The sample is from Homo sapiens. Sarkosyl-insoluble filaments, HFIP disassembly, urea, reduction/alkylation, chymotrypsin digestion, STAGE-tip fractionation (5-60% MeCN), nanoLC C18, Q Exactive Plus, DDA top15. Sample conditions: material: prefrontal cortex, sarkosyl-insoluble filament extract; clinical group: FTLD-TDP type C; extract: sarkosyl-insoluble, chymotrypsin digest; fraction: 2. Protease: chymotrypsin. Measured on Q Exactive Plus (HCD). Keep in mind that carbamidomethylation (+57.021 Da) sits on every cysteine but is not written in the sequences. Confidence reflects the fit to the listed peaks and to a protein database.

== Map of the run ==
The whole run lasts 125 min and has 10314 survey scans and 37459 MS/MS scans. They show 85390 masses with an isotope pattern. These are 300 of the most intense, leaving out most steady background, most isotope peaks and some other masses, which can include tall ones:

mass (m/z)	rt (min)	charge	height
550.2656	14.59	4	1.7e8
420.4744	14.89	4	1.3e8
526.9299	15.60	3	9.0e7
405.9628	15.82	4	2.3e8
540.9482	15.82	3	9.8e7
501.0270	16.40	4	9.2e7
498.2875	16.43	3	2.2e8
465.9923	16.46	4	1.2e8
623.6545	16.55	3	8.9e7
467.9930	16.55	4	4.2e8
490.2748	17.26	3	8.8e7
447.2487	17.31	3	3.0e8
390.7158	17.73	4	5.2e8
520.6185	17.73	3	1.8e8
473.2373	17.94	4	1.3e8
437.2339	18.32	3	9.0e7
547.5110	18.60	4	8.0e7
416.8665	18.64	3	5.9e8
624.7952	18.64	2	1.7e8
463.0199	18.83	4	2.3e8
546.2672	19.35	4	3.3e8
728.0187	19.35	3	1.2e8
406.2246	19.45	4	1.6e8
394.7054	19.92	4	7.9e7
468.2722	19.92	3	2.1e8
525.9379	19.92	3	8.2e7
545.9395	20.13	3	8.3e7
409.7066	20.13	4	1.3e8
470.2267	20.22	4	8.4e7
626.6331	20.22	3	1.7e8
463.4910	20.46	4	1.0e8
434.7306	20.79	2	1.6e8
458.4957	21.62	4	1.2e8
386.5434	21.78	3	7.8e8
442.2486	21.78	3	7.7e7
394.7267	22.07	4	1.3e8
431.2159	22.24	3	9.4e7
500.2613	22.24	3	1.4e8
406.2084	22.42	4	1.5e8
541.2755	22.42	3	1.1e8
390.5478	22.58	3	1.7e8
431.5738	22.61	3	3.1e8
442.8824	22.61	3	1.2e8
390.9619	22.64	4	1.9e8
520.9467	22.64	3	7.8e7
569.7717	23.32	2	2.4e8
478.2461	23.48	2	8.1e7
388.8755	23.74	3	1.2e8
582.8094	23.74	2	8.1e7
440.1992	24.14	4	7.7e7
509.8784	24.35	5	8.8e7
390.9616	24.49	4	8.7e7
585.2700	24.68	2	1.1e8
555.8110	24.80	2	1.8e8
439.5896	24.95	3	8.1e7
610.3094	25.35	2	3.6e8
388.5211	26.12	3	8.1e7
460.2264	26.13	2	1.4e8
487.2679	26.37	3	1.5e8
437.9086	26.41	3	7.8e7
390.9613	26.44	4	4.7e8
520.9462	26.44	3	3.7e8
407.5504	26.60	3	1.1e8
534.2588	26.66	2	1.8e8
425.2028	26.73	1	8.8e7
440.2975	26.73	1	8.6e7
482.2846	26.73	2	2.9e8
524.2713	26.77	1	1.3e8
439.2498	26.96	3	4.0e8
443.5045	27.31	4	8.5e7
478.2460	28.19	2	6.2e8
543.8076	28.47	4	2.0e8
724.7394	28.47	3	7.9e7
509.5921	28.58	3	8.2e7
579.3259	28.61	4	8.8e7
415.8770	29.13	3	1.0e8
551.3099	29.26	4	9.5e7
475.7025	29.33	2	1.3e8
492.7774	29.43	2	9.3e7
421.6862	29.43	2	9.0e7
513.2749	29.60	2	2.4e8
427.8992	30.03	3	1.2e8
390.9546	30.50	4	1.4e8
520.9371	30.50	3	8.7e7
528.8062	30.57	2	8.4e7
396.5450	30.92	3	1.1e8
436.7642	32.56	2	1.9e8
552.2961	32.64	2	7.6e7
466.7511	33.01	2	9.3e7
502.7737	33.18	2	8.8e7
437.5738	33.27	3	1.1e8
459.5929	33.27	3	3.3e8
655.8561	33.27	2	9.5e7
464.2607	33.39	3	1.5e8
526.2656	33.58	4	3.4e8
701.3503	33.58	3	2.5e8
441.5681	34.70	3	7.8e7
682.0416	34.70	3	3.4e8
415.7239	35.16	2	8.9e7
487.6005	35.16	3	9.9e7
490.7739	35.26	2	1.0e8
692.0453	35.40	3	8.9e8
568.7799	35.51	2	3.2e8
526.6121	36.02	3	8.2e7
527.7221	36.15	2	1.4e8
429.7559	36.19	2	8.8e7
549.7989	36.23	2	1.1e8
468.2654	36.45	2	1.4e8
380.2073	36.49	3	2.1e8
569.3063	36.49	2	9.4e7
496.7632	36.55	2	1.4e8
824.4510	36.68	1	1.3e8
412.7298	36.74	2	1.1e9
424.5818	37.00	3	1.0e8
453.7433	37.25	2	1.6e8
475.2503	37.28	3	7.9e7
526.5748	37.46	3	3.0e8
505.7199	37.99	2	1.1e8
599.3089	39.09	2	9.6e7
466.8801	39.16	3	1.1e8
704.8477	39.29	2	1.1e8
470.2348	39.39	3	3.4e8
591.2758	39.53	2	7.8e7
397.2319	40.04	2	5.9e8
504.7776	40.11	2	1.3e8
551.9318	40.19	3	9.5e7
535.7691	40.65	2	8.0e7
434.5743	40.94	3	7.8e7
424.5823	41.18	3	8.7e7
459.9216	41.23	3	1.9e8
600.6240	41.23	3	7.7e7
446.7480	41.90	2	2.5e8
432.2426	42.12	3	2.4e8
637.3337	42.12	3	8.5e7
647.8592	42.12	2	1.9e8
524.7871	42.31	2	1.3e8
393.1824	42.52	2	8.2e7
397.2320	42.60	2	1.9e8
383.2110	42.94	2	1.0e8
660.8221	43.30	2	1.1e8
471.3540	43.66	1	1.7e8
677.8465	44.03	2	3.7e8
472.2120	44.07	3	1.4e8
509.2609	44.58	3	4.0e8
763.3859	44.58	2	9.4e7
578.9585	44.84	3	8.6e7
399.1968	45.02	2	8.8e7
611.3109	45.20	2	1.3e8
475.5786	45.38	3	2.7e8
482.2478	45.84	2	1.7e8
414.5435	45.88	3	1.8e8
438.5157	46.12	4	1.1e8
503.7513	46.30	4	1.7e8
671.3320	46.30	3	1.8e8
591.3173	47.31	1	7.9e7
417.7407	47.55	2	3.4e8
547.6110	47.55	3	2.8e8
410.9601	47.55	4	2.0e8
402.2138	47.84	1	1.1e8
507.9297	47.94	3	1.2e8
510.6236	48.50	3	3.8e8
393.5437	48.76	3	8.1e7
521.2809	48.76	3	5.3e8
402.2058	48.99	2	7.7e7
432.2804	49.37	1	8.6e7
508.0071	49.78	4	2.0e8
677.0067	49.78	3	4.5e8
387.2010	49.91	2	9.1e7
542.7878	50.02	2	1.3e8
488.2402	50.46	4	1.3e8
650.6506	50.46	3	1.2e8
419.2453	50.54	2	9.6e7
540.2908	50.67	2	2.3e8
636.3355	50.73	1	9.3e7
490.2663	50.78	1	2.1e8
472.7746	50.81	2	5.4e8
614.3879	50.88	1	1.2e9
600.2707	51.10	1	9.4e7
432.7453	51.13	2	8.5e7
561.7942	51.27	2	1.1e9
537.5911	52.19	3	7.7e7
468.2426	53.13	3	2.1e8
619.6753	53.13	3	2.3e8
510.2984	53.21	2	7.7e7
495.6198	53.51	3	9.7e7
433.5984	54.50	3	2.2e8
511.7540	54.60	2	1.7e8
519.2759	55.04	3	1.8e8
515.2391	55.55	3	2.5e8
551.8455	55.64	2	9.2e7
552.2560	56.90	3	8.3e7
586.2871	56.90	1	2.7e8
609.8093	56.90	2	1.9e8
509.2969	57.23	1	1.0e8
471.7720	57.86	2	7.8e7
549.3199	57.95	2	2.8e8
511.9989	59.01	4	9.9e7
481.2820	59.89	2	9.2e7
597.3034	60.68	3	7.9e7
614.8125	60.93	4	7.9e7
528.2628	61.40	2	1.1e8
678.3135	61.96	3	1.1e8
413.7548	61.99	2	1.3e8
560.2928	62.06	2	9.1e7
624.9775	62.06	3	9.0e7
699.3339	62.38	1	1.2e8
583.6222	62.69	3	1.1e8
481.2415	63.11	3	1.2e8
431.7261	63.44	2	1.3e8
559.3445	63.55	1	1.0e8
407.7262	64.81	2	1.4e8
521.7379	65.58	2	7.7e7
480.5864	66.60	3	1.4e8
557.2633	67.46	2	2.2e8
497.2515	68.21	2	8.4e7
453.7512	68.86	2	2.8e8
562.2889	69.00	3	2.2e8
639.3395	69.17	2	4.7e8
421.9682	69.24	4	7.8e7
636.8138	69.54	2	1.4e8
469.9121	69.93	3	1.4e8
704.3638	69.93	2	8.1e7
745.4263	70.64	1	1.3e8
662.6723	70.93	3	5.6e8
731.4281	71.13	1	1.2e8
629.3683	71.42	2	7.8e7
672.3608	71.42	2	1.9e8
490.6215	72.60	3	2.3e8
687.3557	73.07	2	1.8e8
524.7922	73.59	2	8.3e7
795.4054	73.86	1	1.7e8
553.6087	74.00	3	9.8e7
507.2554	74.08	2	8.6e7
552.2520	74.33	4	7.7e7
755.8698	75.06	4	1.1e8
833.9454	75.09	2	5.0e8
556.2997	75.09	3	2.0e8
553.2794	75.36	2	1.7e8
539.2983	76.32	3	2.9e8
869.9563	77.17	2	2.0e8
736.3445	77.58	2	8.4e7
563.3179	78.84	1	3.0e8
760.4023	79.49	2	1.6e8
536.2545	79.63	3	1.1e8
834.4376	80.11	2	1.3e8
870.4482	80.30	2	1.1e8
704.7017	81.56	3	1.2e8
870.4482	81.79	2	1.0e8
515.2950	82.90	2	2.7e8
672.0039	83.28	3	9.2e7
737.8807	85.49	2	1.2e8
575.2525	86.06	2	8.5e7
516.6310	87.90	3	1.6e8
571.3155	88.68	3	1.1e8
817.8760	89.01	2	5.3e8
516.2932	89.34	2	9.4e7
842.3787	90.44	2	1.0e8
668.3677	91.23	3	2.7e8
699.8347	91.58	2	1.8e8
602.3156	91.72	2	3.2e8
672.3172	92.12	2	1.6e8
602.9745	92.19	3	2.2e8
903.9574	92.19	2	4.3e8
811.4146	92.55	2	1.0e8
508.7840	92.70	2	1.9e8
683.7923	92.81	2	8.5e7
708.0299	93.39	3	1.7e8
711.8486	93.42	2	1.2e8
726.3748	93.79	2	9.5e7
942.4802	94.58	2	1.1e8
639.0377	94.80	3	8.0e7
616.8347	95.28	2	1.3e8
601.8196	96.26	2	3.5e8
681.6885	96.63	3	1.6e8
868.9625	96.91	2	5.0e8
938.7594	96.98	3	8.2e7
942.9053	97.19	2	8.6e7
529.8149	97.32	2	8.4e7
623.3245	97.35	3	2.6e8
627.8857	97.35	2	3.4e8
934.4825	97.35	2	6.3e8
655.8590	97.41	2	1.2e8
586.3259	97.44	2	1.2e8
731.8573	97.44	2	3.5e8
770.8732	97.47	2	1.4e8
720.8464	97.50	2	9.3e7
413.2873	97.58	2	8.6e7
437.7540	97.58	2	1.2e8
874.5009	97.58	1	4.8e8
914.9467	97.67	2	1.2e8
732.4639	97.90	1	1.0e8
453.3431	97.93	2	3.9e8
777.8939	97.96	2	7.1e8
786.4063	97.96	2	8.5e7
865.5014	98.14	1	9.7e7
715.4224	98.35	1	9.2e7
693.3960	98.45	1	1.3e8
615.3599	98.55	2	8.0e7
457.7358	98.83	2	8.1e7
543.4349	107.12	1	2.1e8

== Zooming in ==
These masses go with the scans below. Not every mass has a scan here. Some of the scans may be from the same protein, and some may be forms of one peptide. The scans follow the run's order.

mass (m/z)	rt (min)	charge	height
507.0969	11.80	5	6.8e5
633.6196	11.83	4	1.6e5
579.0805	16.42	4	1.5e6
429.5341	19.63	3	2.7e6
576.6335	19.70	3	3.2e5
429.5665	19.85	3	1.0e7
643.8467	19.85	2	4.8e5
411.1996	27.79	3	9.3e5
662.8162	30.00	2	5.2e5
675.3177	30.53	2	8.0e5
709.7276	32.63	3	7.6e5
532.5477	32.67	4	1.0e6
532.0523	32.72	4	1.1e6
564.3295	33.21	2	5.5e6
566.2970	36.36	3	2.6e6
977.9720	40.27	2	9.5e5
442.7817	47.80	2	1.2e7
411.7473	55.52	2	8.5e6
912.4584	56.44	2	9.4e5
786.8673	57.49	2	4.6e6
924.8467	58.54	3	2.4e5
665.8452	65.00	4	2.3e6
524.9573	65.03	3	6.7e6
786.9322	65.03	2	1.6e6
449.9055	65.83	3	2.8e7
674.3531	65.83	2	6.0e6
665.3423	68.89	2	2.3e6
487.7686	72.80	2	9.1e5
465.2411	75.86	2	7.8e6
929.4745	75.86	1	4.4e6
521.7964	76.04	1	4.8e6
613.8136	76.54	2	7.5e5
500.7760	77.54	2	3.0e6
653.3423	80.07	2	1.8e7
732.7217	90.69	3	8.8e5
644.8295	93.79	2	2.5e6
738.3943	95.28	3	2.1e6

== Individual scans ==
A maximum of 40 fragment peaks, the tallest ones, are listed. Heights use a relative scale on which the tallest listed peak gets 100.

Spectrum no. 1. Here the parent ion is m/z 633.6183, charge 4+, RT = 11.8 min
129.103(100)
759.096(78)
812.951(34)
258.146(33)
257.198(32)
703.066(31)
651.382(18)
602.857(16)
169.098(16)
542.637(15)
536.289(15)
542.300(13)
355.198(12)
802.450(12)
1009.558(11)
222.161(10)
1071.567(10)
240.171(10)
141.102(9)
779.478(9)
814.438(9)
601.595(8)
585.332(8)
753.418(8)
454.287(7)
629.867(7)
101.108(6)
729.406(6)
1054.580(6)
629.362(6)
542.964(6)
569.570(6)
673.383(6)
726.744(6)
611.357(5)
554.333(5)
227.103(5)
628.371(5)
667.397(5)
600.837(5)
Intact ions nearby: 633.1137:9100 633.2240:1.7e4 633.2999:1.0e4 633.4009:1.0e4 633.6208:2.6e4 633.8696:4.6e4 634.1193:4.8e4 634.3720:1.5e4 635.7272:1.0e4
Peak labels: y3 at 258.146, y10 at 1071.567, y10++ at 536.289, y15++ at 812.951, y15+++ at 542.300, y19+++ at 703.066, y20+++ at 726.744, y21+++ at 759.096, y21++++ at 569.570, y22++++ at 601.595, b2 at 257.198, b2++ at 129.103, b6 at 651.382, b7 at 779.478, b8++ at 454.287, b11++ at 602.857, b18+++ at 673.383, b2-NH3 at 240.171, a1 at 101.108, parent-NH3++++ at 629.362, int(PA-CO) at 141.102, int(PA) at 169.098, int(PE) at 227.103, int(PEK) at 355.198, int(PAEKK) at 554.333, y15+++ M+1 at 542.637
Hits:
* KKPAPEKKPAEKKPTTEEKKPAA - very likely

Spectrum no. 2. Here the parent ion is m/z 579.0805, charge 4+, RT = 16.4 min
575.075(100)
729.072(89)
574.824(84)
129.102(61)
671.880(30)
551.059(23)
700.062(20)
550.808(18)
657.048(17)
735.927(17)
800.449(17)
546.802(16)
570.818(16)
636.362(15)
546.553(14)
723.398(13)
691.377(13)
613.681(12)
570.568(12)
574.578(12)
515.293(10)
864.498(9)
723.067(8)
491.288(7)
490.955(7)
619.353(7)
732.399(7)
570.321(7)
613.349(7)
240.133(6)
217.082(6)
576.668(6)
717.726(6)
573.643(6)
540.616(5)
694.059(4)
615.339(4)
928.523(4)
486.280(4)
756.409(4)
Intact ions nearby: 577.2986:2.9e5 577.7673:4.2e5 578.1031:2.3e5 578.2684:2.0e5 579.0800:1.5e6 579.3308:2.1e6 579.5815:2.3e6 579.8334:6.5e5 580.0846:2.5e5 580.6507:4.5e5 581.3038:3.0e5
Peak labels: y9++ at 515.293, y11++ at 636.362, y12++ at 671.880, y13++ at 735.927, y13+++ at 490.955, y14++ at 800.449, y15++ at 864.498, y15+++ at 576.668, y16++ at 928.523, y16+++ at 619.353, y17+++ at 657.048, y18+++ at 700.062, y19+++ at 729.072, b8++ at 486.280, parent-H2O++++ at 574.578, parent-NH3++++ at 574.824, int(SE) at 217.082, y13+++ M+1 at 491.288, parent-NH3++++ M+1 at 575.075
Hits:
* KSEIQKEKANKGQSRAIERL - near certain

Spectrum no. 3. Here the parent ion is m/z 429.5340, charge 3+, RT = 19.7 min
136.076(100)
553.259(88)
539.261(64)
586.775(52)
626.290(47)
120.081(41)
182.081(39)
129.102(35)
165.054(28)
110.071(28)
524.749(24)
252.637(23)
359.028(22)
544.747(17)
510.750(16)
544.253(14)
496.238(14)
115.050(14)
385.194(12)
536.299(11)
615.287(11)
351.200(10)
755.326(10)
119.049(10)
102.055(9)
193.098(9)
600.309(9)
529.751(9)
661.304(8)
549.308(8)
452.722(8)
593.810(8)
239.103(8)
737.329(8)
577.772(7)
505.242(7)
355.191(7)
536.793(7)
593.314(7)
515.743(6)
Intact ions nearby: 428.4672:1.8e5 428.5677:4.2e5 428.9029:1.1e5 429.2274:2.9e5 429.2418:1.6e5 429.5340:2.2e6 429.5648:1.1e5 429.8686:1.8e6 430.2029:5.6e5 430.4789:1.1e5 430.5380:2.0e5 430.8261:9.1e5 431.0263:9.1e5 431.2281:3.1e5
Peak labels: y1 at 182.081, y2 at 239.103, y5 at 539.261, y6 at 626.290, y7 at 755.326, y9++ at 529.751, y10++ at 586.775, y11++ at 615.287, b2 at 115.050, b4 at 385.194, b4++ at 193.098, b6 at 661.304, b8++ at 452.722, b9++ at 496.238, b10++ at 524.749, b11++ at 553.259, y7-H2O at 737.329, y10-H2O++ at 577.772, b10-H2O++ at 515.743, b11-H2O++ at 544.253, b11-NH3++ at 544.747, Imm-E at 102.055, Imm-F at 120.081, Imm-Y at 136.076
Hits:
* GGNRFESRSGGY - near certain

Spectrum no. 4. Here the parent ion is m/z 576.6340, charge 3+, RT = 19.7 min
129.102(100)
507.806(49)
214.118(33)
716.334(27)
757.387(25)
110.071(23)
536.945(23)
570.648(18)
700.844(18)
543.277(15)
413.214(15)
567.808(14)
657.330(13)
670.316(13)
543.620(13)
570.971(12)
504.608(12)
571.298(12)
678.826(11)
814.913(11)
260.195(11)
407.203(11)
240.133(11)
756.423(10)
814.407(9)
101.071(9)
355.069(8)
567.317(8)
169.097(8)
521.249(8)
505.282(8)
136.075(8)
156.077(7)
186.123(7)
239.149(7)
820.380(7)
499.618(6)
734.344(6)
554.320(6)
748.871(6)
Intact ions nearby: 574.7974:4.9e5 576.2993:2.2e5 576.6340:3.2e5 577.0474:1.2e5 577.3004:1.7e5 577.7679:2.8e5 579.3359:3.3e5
Peak labels: y2 at 260.195, y12++ at 657.330, y13++ at 700.844, y14++ at 757.387, y15++ at 814.407, y15+++ at 543.277, b2 at 214.118, b13++ at 670.316, b14++ at 734.344, y14-NH3++ at 748.871, a2 at 186.123, Imm-Q at 101.071, Imm-H at 110.071, y15++ M+1 at 814.913
Hits:
* VNLSHGSRSETGNQKL selected as M+1 - very likely

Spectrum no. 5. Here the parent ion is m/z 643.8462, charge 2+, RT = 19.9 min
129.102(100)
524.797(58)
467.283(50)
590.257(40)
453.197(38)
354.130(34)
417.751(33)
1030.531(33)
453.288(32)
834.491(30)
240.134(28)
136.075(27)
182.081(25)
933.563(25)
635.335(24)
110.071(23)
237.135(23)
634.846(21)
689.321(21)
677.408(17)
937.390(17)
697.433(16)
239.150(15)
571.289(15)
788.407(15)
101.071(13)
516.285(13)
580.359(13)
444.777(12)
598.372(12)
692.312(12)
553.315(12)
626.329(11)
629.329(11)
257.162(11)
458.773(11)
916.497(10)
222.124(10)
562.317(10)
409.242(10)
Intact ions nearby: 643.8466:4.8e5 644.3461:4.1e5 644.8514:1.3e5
Peak labels: y1 at 182.081, y3 at 354.130, y4 at 453.197, y5 at 590.257, y6 at 689.321, y7 at 788.407, y8 at 916.497, y9 at 1030.531, b2 at 257.162, b5 at 598.372, b6 at 697.433, b7 at 834.491, b7++ at 417.751, b8 at 933.563, b8++ at 467.283, b9++ at 524.797, b10++ at 553.315, y10-NH3++ at 571.289, b2-H2O at 239.150, b2-NH3 at 240.134, b5-H2O at 580.359, b7-NH3++ at 409.242, b8-NH3++ at 458.773, b9-NH3++ at 516.285, parent-H2O++ at 634.846, parent-NH3++ at 635.335, int(VH) at 237.135, Imm-Q at 101.071, Imm-H at 110.071, Imm-Y at 136.075
Hits:
* KQNKVVHVN[+0.9840]GY - near certain

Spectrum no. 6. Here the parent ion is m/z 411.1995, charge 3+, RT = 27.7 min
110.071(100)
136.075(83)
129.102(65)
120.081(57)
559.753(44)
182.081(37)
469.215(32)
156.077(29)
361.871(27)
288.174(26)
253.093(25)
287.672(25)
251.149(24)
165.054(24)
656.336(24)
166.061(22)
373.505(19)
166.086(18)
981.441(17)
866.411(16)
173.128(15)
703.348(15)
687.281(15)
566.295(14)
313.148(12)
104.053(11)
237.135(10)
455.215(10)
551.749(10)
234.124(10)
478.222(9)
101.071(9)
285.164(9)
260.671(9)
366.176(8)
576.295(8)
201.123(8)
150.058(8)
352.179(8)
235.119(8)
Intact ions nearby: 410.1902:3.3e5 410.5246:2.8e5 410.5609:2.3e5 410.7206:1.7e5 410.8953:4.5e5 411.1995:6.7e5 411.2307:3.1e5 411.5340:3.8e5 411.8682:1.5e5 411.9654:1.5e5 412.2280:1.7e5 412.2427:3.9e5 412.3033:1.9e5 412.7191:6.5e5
Peak labels: y1 at 182.081, y4 at 566.295, y5 at 703.348, y5++ at 352.179, y6 at 866.411, y7 at 981.441, y8++ at 559.753, y8+++ at 373.505, b2 at 251.149, b3 at 366.176, b7++ at 469.215, int(HD) at 253.093, Imm-H at 110.071, Imm-Y at 136.075
Hits:
* LHDYHRDLY - near certain

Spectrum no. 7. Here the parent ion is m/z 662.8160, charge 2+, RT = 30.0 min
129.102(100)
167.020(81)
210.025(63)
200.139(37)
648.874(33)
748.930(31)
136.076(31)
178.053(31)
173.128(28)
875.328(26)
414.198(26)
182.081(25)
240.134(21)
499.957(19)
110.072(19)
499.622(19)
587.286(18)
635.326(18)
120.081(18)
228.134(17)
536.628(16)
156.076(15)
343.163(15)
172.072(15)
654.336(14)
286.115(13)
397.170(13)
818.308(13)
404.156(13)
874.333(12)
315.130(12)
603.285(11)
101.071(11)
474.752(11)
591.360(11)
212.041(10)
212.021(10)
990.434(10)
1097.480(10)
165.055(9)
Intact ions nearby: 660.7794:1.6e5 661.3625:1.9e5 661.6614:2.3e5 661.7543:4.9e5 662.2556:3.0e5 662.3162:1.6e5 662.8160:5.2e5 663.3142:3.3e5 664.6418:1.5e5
Peak labels: b2 at 228.134, b3 at 343.163, b8 at 990.434, b10++ at 603.285, a2 at 200.139, Imm-Q at 101.071
Hits:
* NLDKMMEQKST - toss-up

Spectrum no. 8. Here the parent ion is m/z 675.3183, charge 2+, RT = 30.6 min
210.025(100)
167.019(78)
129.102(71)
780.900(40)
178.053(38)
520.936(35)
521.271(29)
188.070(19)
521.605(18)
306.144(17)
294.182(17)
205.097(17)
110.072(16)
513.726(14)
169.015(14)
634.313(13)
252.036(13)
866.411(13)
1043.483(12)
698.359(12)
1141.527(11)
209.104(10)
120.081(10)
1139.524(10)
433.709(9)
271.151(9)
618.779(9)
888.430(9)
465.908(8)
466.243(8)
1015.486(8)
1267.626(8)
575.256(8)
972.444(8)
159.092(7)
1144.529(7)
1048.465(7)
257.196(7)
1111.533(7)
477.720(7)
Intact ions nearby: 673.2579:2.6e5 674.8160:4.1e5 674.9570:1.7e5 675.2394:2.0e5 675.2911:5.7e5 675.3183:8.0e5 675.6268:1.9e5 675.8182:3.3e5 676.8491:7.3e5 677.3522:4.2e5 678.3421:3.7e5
Peak labels: y7 at 888.430, y8 at 1048.465, y9++ at 575.256, y10++ at 618.779, Imm-H at 110.072
Hits:
* ISTCNGEHIRY - very likely

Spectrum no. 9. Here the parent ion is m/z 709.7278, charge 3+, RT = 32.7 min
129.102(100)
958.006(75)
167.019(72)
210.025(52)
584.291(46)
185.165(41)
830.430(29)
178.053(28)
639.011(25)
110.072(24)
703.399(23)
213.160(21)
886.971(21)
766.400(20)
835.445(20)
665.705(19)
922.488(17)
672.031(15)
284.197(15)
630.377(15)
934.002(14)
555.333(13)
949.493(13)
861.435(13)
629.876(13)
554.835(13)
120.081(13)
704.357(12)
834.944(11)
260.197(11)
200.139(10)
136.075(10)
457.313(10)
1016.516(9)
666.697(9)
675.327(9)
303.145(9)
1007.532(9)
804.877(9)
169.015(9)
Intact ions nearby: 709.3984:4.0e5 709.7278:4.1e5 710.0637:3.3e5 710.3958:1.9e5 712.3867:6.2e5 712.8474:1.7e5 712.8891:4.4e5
Peak labels: y14++ at 766.400, y15++ at 830.430, y16++ at 886.971, y17++ at 922.488, y18++ at 958.006, y18+++ at 639.011, y19+++ at 672.031, b2 at 213.160, b3 at 284.197, y18-NH3++ at 949.493, a2 at 185.165
Hits:
* IVAAIQAEKNRAGSSRQSIQ - very likely

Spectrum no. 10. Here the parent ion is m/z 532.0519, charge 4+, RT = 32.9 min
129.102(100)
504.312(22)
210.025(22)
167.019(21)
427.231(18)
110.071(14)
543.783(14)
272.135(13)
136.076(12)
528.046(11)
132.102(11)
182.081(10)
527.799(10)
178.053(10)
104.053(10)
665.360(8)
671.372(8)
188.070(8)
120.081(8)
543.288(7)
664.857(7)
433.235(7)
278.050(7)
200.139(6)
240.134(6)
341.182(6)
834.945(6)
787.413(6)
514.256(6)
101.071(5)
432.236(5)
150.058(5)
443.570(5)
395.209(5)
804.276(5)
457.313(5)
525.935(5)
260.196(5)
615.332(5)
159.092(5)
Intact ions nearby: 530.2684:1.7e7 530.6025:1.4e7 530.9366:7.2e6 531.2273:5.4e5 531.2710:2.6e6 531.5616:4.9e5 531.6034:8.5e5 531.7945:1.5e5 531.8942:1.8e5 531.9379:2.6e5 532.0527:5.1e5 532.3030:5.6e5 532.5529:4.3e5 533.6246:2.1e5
Peak labels: y1 at 132.102, y2 at 260.196, y12++ at 664.857, y12+++ at 443.570, y15++ at 834.945, b4 at 457.313, b18+++ at 665.360, parent-NH3++++ at 527.799, Imm-Q at 101.071, parent-NH3++++ M+1 at 528.046
Hits:
* KSLKPDKPDSEEQAKIAKL - toss-up

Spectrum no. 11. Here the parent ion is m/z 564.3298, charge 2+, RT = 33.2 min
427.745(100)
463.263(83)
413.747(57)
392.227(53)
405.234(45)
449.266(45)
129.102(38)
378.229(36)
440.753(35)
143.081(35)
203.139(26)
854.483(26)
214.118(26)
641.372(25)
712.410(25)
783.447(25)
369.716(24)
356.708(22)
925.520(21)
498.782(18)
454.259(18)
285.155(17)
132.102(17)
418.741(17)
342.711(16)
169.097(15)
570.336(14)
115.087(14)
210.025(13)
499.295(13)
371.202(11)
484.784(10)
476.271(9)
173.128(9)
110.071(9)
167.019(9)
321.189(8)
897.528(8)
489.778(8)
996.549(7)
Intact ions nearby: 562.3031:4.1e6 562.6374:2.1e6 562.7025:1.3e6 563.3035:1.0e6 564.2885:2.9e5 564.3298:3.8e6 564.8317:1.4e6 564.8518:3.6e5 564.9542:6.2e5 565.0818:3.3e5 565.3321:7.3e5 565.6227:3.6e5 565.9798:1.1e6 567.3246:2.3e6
Peak labels: y1 at 132.102, y2 at 203.139, b3 at 371.202, b4 at 499.295, b5 at 570.336, b6 at 641.372, b6++ at 321.189, b7 at 712.410, b7++ at 356.708, b8 at 783.447, b8++ at 392.227, b9 at 854.483, b9++ at 427.745, b10 at 925.520, b10++ at 463.263, b11 at 996.549, b11++ at 498.782, b9-H2O++ at 418.741, b10-H2O++ at 454.259, b11-H2O++ at 489.778, a10 at 897.528, int(AA-CO) at 115.087, int(AA) at 143.081, int(AAA) at 214.118, int(AAAA) at 285.155
Hits:
* RVDKAAAAAAAL - near certain

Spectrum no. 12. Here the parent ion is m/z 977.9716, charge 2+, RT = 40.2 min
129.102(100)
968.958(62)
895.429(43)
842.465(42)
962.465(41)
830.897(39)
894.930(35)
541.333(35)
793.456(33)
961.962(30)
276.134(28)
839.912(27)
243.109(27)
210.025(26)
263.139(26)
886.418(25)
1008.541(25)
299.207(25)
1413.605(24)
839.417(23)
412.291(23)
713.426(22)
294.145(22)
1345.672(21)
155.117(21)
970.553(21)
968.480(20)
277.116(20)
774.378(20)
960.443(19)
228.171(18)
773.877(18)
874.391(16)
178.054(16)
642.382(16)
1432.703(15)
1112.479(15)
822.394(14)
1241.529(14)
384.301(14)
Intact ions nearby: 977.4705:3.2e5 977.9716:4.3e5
Peak labels: y2 at 294.145, y9 at 1112.479, y10 at 1241.529, y12 at 1413.605, b2 at 228.171, b3 at 299.207, b4 at 412.291, b5 at 541.333, b6 at 642.382, b7 at 713.426, b8 at 842.465, b9 at 970.553, b12 at 1345.672, b13 at 1432.703, b14++ at 773.877, b15++ at 830.897, b16++ at 894.930, y2-H2O at 276.134, y2-NH3 at 277.116, b15-NH3++ at 822.394, b16-NH3++ at 886.418, parent-H2O++ at 968.480, parent-NH3++ at 968.958, int(NQ) at 243.109, b14++ M+1 at 774.378, b16++ M+1 at 895.429
Hits:
* KVALETAEKCSQSNNQF selected as M+1 - near certain

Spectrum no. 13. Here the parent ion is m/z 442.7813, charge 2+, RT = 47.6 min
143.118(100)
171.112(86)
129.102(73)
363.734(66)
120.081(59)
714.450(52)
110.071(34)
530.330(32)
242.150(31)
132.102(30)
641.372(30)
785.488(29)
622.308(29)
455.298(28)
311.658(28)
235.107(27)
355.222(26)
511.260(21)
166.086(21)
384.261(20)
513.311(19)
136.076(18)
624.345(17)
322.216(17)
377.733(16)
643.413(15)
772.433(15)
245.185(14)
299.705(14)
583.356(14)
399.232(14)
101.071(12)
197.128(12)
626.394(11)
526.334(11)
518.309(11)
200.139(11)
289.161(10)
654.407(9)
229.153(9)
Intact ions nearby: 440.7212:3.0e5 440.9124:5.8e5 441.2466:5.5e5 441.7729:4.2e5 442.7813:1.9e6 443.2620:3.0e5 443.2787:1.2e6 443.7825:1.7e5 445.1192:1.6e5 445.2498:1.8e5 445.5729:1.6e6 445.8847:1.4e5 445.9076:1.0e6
Peak labels: y1 at 132.102, y5 at 530.330, y6 at 643.413, y7 at 714.450, y8 at 785.488, b2 at 171.112, b3 at 242.150, a2 at 143.118, int(AAIK) at 384.261, int(KAAQ) at 399.232, Imm-Q at 101.071
Hits:
* VAAIKAAQL - near certain

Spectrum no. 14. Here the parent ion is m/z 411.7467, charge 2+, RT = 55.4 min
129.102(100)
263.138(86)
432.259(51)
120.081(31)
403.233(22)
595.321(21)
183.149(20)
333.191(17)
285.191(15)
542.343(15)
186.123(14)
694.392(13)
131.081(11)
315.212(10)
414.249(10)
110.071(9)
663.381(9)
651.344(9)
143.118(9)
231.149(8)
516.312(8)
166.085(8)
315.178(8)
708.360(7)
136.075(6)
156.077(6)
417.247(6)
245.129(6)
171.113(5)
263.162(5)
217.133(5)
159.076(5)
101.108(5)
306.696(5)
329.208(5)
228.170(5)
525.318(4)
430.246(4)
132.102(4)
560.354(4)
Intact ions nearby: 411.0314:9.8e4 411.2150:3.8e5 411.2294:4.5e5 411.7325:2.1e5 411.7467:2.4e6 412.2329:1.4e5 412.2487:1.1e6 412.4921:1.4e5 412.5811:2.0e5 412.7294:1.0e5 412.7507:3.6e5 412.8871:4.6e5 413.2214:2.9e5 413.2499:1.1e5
Peak labels: y1 at 166.085, y2 at 263.138, y5 at 595.321, y6 at 694.392, b2 at 228.170, b3 at 285.191, b5 at 560.354, b6++ at 329.208, y2-H2O at 245.129, b5-H2O at 542.343, a1 at 101.108, parent-NH3++ at 403.233, int(GKF) at 333.191, int(GKFP) at 430.246, int(VGKF) at 432.259, Imm-F at 120.081
Hits:
* KVGKFPF - near certain

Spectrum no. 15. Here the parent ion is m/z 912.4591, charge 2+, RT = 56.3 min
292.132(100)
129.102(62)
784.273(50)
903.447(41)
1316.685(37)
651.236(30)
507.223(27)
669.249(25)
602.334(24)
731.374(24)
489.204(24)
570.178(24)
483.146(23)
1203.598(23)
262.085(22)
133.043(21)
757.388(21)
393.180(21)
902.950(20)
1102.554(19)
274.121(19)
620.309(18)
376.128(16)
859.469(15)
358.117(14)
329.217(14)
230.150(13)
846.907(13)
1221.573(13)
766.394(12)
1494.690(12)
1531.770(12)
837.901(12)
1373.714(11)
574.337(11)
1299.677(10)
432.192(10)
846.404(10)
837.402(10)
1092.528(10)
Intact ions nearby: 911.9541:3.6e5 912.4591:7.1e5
Peak labels: y2 at 292.132, y3 at 393.180, y5 at 507.223, y6 at 620.309, y10 at 1092.528, y11 at 1221.573, y13 at 1494.690, b2 at 230.150, b3 at 329.217, b5 at 602.334, b6 at 731.374, b7 at 859.469, b9 at 1102.554, b10 at 1203.598, b11 at 1316.685, b12 at 1373.714, b14 at 1531.770, b14++ at 766.394, b15++ at 846.404, y2-H2O at 274.121, y4-H2O at 432.192, b14-H2O++ at 757.388, b15-H2O++ at 837.402, b15-NH3++ at 837.901, a5 at 574.337, parent-H2O++ at 902.950, parent-NH3++ at 903.447, int(TC) at 262.085, int(GGTC) at 376.128, Imm-C(cam) at 133.043, b15++ M+1 at 846.907
Hits:
* KTVCIEKNETLGGTCL selected as M+1 - near certain

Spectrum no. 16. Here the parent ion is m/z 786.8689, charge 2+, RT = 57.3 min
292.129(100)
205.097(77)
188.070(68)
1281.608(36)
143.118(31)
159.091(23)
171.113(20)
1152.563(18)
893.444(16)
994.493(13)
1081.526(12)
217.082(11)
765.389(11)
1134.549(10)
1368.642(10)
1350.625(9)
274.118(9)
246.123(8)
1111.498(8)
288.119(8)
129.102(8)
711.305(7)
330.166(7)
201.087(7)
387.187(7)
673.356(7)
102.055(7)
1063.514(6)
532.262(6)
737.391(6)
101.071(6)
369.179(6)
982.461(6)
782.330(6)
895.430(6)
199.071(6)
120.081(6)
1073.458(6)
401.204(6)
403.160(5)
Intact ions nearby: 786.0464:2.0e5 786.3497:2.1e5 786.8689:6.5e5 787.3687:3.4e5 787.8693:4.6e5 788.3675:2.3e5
Peak labels: y1 at 205.097, y2 at 292.129, y10 at 1073.458, b2 at 171.113, b4 at 387.187, b8 at 765.389, b9 at 893.444, b10 at 994.493, b11 at 1081.526, b12 at 1152.563, b13 at 1281.608, b14 at 1368.642, y2-H2O at 274.118, y3-H2O at 403.160, b4-H2O at 369.179, b11-H2O at 1063.514, b11-H2O++ at 532.262, b12-H2O at 1134.549, b14-H2O at 1350.625, a2 at 143.118, a8 at 737.391, int(SE-H2O) at 199.071, int(AE) at 201.087, int(SE) at 217.082, int(SAE) at 288.119, int(SEL) at 330.166, int(SELA) at 401.204, Imm-Q at 101.071, Imm-E at 102.055, Imm-W at 159.091
Hits:
* AVSELAGHQTSAESW - near certain

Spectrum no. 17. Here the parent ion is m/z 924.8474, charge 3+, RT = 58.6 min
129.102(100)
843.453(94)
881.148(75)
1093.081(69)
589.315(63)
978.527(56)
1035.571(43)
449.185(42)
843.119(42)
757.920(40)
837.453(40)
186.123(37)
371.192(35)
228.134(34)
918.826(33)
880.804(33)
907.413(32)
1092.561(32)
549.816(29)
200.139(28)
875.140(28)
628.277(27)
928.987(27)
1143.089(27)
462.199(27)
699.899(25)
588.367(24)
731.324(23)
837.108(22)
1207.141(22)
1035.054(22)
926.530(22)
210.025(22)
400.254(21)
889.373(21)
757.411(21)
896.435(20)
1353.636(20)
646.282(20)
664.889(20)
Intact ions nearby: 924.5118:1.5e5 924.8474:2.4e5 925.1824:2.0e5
Peak labels: y5 at 588.367, y16++ at 837.453, b2 at 186.123, b4 at 400.254, b9 at 926.530, b11++ at 549.816, b14++ at 699.899, b15++ at 757.411, b19++ at 928.987, b20++ at 978.527, b21++ at 1035.054, b22++ at 1092.561, b23++ at 1143.089, b24++ at 1207.141, parent-NH3+++ at 918.826
Hits:
* GKITGKNQVTATKADGGTQVIDTKNIL selected as M+1 - very likely

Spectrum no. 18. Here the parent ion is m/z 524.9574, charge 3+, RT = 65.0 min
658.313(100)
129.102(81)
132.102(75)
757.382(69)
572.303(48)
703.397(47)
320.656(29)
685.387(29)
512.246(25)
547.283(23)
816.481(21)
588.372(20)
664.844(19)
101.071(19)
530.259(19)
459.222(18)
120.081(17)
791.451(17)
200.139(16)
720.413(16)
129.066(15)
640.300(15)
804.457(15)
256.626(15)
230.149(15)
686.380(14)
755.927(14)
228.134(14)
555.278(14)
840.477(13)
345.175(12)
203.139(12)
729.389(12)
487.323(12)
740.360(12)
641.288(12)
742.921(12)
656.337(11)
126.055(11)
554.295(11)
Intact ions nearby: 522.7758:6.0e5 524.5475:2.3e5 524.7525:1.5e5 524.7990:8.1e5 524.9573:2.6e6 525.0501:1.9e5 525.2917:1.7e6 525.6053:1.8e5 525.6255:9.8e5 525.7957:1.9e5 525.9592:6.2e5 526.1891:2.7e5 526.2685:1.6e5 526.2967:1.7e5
Peak labels: y1 at 132.102, y4 at 487.323, y5 at 588.372, y6 at 703.397, y7 at 816.481, b2 at 200.139, b6 at 530.259, b7 at 658.313, b8 at 757.382, b13++ at 664.844, y6-H2O at 685.387, b6-H2O at 512.246, b6-H2O++ at 256.626, b7-H2O at 640.300, b7-NH3 at 641.288, b7-H2O++ at 320.656, b8-NH3 at 740.360, a8 at 729.389, int(QV) at 228.134, int(TK) at 230.149, int(DTK) at 345.175, int(DTKN) at 459.222, Imm-Q at 101.071
Hits:
* KADGGTQVIDTKNIL - near certain

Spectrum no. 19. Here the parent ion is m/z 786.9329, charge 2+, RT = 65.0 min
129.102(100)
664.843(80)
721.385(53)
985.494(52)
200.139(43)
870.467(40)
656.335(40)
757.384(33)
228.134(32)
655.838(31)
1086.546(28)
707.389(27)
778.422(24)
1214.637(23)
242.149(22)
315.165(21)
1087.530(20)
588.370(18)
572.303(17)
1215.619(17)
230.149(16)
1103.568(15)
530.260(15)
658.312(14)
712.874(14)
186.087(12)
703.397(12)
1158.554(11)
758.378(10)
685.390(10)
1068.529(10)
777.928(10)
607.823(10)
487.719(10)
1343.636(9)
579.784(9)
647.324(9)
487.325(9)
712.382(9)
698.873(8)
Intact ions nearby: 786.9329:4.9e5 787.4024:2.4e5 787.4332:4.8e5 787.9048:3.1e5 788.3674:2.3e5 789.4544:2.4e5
The same neutral mass as scan 18, in a different charge state and at about the same time. Shared peaks include scan 18's b2, b6, b7, b8, b13++, y4, y5 and y6.
Peak labels: y4 at 487.325, y5 at 588.370, y6 at 703.397, b2 at 200.139, b3 at 315.165, b6 at 530.260, b7 at 658.312, b8 at 757.384, b9 at 870.467, b10 at 985.494, b11 at 1086.546, b12 at 1214.637, b12++ at 607.823, b13++ at 664.843, b14++ at 721.385, y6-H2O at 685.390, b11-H2O at 1068.529, b13-H2O++ at 655.838, b13-NH3++ at 656.335, b14-H2O++ at 712.382, b14-NH3++ at 712.874, parent-H2O++ at 777.928, parent-NH3++ at 778.422, int(QV) at 228.134, int(TK) at 230.149
Hits:
* KADGGTQVIDTKNIL - near certain

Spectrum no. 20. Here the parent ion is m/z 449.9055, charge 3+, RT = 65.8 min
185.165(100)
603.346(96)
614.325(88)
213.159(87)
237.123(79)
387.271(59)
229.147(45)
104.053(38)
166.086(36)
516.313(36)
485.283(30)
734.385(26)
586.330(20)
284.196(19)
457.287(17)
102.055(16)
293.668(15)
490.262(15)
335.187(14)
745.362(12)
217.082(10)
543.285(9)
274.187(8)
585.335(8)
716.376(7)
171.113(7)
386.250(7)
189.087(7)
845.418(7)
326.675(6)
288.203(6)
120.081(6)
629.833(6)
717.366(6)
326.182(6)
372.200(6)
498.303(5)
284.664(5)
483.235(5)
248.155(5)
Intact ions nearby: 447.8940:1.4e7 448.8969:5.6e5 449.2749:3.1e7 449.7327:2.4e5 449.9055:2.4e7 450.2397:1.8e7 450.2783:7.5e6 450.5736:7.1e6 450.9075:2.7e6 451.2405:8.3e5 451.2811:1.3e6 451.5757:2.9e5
Peak labels: y2 at 288.203, y3 at 387.271, y4 at 516.313, y5 at 603.346, y6 at 734.385, b4 at 372.200, b5 at 485.283, b6 at 614.325, b7 at 745.362, y4-H2O at 498.303, y5-H2O at 585.335, y6-H2O at 716.376, y6-NH3 at 717.366, y7-H2O at 845.418, y11-H2O++ at 629.833, a5 at 457.287, a6 at 586.330, int(GI) at 171.113, int(SE-CO) at 189.087, int(SE) at 217.082, Imm-E at 102.055, Imm-M at 104.053
Hits:
* ASRGIEMSEVRL - near certain

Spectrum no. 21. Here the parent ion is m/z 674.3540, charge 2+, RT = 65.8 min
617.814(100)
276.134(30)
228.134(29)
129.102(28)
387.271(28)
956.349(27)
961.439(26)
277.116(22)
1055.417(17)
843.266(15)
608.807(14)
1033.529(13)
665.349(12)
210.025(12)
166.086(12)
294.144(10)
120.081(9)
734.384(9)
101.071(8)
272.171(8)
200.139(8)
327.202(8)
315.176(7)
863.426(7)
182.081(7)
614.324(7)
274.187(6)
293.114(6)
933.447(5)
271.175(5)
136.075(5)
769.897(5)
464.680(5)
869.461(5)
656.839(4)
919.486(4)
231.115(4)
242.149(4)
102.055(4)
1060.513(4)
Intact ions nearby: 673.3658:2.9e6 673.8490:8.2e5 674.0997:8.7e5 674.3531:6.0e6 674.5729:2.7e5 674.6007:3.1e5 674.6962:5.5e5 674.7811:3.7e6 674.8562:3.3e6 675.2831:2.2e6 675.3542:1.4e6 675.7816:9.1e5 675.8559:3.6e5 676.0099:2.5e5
The same neutral mass as scan 20, at another charge and at about the same time. The peaks in common include that scan's b6, y3 and y6.
Peak labels: y3 at 387.271, y6 at 734.384, y7 at 863.426, y9 at 1033.529, b3 at 315.176, b6 at 614.324, b9 at 961.439, b10 at 1060.513, b11++ at 608.807, y2-NH3 at 271.175, a9 at 933.447, parent-H2O++ at 665.349, Imm-E at 102.055
Hits:
* ASRGIEMSEVRL - near certain

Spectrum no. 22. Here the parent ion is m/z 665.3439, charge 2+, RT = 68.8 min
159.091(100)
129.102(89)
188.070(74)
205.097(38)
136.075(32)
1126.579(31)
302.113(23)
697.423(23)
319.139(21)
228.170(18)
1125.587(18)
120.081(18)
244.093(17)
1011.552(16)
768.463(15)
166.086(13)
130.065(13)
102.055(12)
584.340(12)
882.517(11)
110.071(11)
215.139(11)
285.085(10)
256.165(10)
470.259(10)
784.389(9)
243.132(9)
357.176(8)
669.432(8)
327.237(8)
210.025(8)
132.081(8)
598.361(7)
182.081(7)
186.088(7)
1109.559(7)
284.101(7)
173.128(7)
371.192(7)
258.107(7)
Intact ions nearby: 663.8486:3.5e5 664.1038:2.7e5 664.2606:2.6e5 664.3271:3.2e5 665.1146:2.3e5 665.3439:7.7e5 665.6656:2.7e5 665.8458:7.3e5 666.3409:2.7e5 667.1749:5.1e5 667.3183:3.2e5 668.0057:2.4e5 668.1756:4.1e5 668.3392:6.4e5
Peak labels: y1 at 205.097, y2 at 319.139, b2 at 228.170, b3 at 327.237, b6 at 584.340, b7 at 697.423, b8 at 768.463, b10 at 1011.552, b11 at 1125.587, y2-NH3 at 302.113, a7 at 669.432, int(AIA) at 256.165, int(GEA) at 258.107, int(VGEA) at 357.176, int(GEAI) at 371.192, Imm-E at 102.055, Imm-W at 159.091
Hits:
* VKVGEAIANENW - near certain

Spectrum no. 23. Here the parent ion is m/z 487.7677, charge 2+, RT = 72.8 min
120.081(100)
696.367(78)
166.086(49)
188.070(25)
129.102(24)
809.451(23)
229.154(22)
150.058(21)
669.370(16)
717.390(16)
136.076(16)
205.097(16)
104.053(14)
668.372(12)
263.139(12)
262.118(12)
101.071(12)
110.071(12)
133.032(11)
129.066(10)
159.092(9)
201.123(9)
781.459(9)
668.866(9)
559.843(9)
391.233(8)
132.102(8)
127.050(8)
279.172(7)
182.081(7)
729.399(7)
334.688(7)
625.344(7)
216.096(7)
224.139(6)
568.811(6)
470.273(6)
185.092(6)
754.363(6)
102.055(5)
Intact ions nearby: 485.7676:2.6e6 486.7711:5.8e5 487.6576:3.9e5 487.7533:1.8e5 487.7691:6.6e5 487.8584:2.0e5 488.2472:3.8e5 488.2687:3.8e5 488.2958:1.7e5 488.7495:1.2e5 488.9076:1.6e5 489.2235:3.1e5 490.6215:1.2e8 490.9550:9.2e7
Peak labels: y1 at 166.086, y2 at 279.172, b4 at 470.273, b6 at 696.367, b7 at 809.451, a6 at 668.372, a7 at 781.459, Imm-E at 102.055, Imm-F at 120.081
Hits:
* LERAPELF - likely

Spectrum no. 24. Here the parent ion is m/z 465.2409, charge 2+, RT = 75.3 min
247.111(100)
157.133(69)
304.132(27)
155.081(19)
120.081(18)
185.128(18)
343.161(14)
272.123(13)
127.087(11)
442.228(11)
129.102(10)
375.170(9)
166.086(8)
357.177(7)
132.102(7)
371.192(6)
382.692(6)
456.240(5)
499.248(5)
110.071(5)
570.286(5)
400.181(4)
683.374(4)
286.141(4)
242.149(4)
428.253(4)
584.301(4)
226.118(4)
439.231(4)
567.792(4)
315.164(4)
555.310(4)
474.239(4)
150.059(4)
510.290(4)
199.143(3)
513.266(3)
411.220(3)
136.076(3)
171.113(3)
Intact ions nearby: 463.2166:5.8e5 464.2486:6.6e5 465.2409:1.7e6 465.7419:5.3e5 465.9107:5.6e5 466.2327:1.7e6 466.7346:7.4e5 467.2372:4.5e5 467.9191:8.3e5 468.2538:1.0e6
Peak labels: y1 at 150.059, y2 at 247.111, y3 at 304.132, y4 at 375.170, y5 at 474.239, b2 at 185.128, b3 at 242.149, b4 at 357.177, b5 at 456.240, b6 at 555.310, b8 at 683.374, a2 at 157.133, a5 at 428.253, int(GP-CO) at 127.087, int(GP) at 155.081, int(IG) at 171.113, int(VV) at 199.143, int(AGP) at 226.118, int(GDV) at 272.123, int(IGD) at 286.141, int(GDVV) at 371.192
Hits:
* AIGDVVAGPM - near certain

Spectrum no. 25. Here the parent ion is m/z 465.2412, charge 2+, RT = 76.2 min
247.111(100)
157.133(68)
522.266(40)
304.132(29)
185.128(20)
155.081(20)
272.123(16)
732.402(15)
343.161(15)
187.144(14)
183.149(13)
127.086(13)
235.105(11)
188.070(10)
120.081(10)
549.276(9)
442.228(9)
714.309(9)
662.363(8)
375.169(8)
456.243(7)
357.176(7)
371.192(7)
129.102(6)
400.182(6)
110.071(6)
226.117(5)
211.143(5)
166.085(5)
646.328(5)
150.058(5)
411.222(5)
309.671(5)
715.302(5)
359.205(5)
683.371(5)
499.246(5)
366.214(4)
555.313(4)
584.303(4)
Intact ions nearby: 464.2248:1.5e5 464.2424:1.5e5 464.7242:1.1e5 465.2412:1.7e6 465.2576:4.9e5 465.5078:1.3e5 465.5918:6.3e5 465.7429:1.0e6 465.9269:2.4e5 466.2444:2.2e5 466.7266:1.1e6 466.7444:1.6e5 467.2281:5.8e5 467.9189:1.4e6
The same precursor as scan 24. The peaks in common include scan 24's b4, b5, b6, b8, y1, y2, y3 and y4.
Peak labels: y1 at 150.058, y2 at 247.111, y3 at 304.132, y4 at 375.169, b2 at 185.128, b4 at 357.176, b5 at 456.243, b6 at 555.313, b8 at 683.371, a2 at 157.133, int(GP-CO) at 127.086, int(GP) at 155.081, int(AGP) at 226.117, int(GDV) at 272.123, int(GDVV) at 371.192
Hits:
* AIGDVVAGPM - near certain

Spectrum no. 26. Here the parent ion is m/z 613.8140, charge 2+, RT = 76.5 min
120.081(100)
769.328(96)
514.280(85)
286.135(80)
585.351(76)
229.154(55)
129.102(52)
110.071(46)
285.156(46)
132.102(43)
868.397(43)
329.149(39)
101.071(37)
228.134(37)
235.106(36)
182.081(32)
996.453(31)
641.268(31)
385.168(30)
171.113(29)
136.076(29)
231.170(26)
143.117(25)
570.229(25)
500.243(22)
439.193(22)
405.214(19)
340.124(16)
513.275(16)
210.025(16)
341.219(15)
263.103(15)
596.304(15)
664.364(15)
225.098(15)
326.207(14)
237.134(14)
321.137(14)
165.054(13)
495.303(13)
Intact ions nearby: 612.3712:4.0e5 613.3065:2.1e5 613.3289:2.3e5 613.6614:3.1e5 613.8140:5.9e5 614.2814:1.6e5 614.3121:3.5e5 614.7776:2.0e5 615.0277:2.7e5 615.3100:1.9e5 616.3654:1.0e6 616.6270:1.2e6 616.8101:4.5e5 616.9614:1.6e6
Peak labels: y1 at 132.102, y2 at 231.170, b2 at 225.098, b3 at 340.124, b4 at 439.193, b5 at 570.229, b6 at 641.268, b6++ at 321.137, b7 at 769.328, b7++ at 385.168, b8 at 868.397, b9 at 996.453, y3-H2O at 341.219, Imm-Q at 101.071, Imm-H at 110.071
Hits:
* SHDVMAQVQVL - near certain

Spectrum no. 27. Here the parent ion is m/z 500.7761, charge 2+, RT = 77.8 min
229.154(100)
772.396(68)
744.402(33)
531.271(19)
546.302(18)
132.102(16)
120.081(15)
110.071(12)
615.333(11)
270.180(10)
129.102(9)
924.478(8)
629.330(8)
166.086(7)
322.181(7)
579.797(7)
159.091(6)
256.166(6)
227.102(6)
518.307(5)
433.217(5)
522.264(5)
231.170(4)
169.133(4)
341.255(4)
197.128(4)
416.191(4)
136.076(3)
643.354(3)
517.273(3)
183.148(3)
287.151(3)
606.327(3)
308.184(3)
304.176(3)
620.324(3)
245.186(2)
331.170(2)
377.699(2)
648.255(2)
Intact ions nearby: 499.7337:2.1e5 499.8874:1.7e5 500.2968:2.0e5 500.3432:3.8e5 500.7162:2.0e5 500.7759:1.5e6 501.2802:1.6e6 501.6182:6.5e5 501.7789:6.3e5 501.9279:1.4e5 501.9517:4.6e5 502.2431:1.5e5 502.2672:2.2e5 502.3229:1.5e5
Peak labels: y1 at 132.102, y2 at 229.154, b2 at 304.176, b3 at 433.217, b4 at 546.302, b5 at 643.354, b5++ at 322.181, b6 at 772.396, b2-NH3 at 287.151, b3-NH3 at 416.191, b6-H2O++ at 377.699, a4 at 518.307, a6 at 744.402, int(PE) at 227.102, Imm-F at 120.081
Hits:
* FRELPEPL - very likely

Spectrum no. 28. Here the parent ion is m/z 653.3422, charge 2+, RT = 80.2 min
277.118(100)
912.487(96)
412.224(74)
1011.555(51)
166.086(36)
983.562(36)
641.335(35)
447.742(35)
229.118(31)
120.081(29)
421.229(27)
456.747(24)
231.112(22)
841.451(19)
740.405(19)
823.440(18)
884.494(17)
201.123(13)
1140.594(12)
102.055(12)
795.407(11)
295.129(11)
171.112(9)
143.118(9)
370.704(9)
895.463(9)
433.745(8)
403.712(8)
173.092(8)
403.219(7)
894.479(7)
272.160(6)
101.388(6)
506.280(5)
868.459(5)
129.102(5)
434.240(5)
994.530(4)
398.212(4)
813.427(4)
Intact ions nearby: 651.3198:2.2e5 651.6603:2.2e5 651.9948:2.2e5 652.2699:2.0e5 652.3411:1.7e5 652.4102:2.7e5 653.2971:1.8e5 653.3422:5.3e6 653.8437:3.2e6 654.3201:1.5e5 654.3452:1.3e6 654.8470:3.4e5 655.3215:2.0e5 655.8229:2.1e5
Peak labels: y1 at 166.086, y2 at 295.129, b6 at 641.335, b7 at 740.405, b7++ at 370.704, b8 at 841.451, b8++ at 421.229, b9 at 912.487, b9++ at 456.747, b10 at 1011.555, b10++ at 506.280, b11 at 1140.594, y2-H2O at 277.118, b8-H2O at 823.440, b8-H2O++ at 412.224, b9-H2O at 894.479, b9-NH3 at 895.463, b9-H2O++ at 447.742, b10-NH3 at 994.530, a9 at 884.494, a10 at 983.562, int(LG-CO) at 143.118, int(LG) at 171.112, int(TA) at 173.092, int(VT) at 201.123, int(VE) at 229.118, int(VTA) at 272.160, Imm-E at 102.055, Imm-F at 120.081
Hits:
* QRLGADVTAVEF - near certain

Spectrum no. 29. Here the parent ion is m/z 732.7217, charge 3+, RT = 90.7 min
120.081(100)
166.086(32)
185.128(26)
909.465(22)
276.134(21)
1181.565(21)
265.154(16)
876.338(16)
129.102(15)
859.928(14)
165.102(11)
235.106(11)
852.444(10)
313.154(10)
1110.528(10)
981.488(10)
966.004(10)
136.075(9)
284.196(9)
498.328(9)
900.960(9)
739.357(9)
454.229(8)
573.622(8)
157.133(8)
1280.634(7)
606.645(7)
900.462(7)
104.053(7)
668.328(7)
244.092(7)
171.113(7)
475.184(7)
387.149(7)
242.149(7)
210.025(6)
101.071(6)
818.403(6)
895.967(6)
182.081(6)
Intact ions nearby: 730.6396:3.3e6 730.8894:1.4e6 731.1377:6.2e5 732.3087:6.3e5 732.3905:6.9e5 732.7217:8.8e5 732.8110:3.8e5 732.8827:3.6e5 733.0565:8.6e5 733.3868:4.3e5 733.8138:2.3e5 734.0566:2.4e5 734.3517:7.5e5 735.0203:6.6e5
Peak labels: y1 at 166.086, y2 at 265.154, b7 at 818.403, b16++ at 859.928, b17++ at 909.465, b18++ at 966.004, b17-H2O++ at 900.462, int(IA-CO) at 157.133, int(IA) at 185.128, int(PSSD) at 387.149, Imm-Q at 101.071, Imm-M at 104.053, Imm-F at 120.081, b17-H2O++ M+1 at 900.960
Hits:
* MPQNPHIIATKTPSSDVLVF selected as M+1 - very likely

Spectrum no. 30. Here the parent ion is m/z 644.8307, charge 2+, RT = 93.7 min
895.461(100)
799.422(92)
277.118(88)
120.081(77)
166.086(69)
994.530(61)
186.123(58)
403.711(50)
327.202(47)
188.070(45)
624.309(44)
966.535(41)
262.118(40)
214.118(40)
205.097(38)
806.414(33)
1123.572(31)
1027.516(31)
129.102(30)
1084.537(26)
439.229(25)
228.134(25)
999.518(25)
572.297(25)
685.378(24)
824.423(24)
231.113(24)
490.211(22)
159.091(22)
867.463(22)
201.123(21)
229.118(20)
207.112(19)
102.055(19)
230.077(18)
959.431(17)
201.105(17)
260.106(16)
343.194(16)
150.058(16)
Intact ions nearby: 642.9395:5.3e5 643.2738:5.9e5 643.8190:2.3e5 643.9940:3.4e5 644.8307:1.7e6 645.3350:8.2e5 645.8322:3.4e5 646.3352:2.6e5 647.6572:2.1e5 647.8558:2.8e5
Compared with scan 28, this peptide measures about 17.02 Da lighter. Shared peaks include scan 28's y1. Shifted by that mass: that scan's b6 to 624.309, b8 to 824.423, b9 to 895.461, b10 to 994.530, b11 to 1123.572.
Peak labels: y1 at 166.086, b6 at 624.309, b8 at 824.423, b9 at 895.461, b10 at 994.530, b11 at 1123.572, y2-H2O at 277.118, b8-H2O at 806.414, b8-H2O++ at 403.711, b9-H2O++ at 439.229, a9 at 867.463, a10 at 966.535, int(VT) at 201.123, int(VE) at 229.118, Imm-E at 102.055, Imm-F at 120.081
Hits:
* [-17.0265]-QRLGADVTAVEF - very likely

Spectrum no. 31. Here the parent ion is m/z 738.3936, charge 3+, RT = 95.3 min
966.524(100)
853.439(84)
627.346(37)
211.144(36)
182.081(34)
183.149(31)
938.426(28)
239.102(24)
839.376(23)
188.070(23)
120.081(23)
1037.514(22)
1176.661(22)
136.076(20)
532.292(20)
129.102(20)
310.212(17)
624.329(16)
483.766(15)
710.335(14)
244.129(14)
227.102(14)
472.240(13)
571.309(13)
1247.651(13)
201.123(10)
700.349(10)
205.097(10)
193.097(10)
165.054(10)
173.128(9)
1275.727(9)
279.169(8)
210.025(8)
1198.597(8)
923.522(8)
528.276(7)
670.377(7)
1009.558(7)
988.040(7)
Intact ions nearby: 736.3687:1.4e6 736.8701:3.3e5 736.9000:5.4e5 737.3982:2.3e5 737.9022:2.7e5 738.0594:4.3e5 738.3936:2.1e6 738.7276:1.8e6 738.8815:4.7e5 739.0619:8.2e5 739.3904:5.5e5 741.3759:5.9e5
Peak labels: y1 at 182.081, y2 at 239.102, y6 at 710.335, y7 at 839.376, y9 at 1037.514, y11 at 1247.651, y11++ at 624.329, b4 at 528.276, b5 at 627.346, b7 at 853.439, b8 at 966.524, b8++ at 483.766, b9++ at 532.292, b10 at 1176.661, b11 at 1275.727, b16++ at 923.522, b17++ at 988.040, int(LP-CO) at 183.149, int(LP) at 211.144, int(PE) at 227.102, int(DK) at 244.129, int(PLV) at 310.212, int(VEDK) at 472.240, Imm-Y at 136.076
Hits:
* RIEEVPELPLVVEDKVEGY - near certain

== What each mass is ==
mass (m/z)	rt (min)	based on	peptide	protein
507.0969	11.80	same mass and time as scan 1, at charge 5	KKPAPEKKPAEKKPTTEEKKPAA	RPL4
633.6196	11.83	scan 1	KKPAPEKKPAEKKPTTEEKKPAA	RPL4
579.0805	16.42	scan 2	KSEIQKEKANKGQSRAIERL	ABR
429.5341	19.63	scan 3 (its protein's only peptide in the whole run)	GGNRFESRSGGY	CIRBP (rests on one peptide)
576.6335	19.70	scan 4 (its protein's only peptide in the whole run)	VNLSHGSRSETGNQKL selected as M+1	XRN1 (rests on one peptide)
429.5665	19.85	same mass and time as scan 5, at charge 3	KQNKVVHVN[+0.9840]GY	DLD
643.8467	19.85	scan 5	KQNKVVHVN[+0.9840]GY	DLD
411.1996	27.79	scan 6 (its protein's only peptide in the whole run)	LHDYHRDLY	TBC1D4 (or a close relative) (rests on one peptide)
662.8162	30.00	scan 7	NLDKMMEQKST (uncertain)	DLD, if the peptide is right
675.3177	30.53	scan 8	ISTCNGEHIRY	COPS3
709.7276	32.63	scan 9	IVAAIQAEKNRAGSSRQSIQ	-
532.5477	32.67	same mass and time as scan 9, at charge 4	IVAAIQAEKNRAGSSRQSIQ	-
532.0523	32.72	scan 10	KSLKPDKPDSEEQAKIAKL (uncertain)	CTNNAL1, if the peptide is right
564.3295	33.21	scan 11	RVDKAAAAAAAL	RPL4
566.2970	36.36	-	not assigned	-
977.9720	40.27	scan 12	KVALETAEKCSQSNNQF selected as M+1	ABR
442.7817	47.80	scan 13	VAAIKAAQL	DLD
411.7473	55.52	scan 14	KVGKFPF	DLD
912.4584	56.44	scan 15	KTVCIEKNETLGGTCL selected as M+1	DLD
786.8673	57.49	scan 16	AVSELAGHQTSAESW	RPL4
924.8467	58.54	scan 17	GKITGKNQVTATKADGGTQVIDTKNIL selected as M+1	DLD
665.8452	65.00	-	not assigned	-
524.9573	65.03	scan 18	KADGGTQVIDTKNIL	DLD
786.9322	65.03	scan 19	KADGGTQVIDTKNIL	DLD
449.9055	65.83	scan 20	ASRGIEMSEVRL	DLD
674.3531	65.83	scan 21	ASRGIEMSEVRL	DLD
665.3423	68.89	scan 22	VKVGEAIANENW	CTNNAL1
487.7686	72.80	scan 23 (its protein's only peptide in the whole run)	LERAPELF (uncertain)	XRN1, if the peptide is right (rests on one peptide)
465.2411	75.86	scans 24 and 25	AIGDVVAGPM	DLD
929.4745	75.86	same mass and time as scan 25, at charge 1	AIGDVVAGPM	DLD
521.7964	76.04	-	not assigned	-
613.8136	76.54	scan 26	SHDVMAQVQVL	ABR
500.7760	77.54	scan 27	FRELPEPL	ABR (or a close relative)
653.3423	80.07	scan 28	QRLGADVTAVEF	DLD
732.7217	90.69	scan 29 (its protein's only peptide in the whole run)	MPQNPHIIATKTPSSDVLVF selected as M+1	RBBP7 (rests on one peptide)
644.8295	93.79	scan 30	[-17.0265]-QRLGADVTAVEF	DLD
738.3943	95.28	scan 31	RIEEVPELPLVVEDKVEGY	RPL4

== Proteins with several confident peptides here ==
- Scans 1, 11, 16 and 31: 4 peptides of Large ribosomal subunit protein uL4 (RPL4, P36578). These scans cover residues 53-67, 143-161, 350-361 and 405-427 of its 427 residues.
- Scans 2, 12, 26 and 27: 4 peptides of Active breakpoint cluster region-related protein (ABR, Q12979). These scans cover residues 192-208, 388-407, 725-732 and 824-834 of its 859 residues. 1 of the peptides could also come from a close relative.
- Scans 5, 13, 14, 15, 17, 18, 19, 20, 21, 24, 25, 28 and 30: 9 peptides of Dihydrolipoyl dehydrogenase, mitochondrial (DLD, P09622). These scans cover residues 55-63, 66-81, 107-118, 143-180, 233-244, 352-361 and 417-423 of its 509 residues. Scan 7 may belong here too.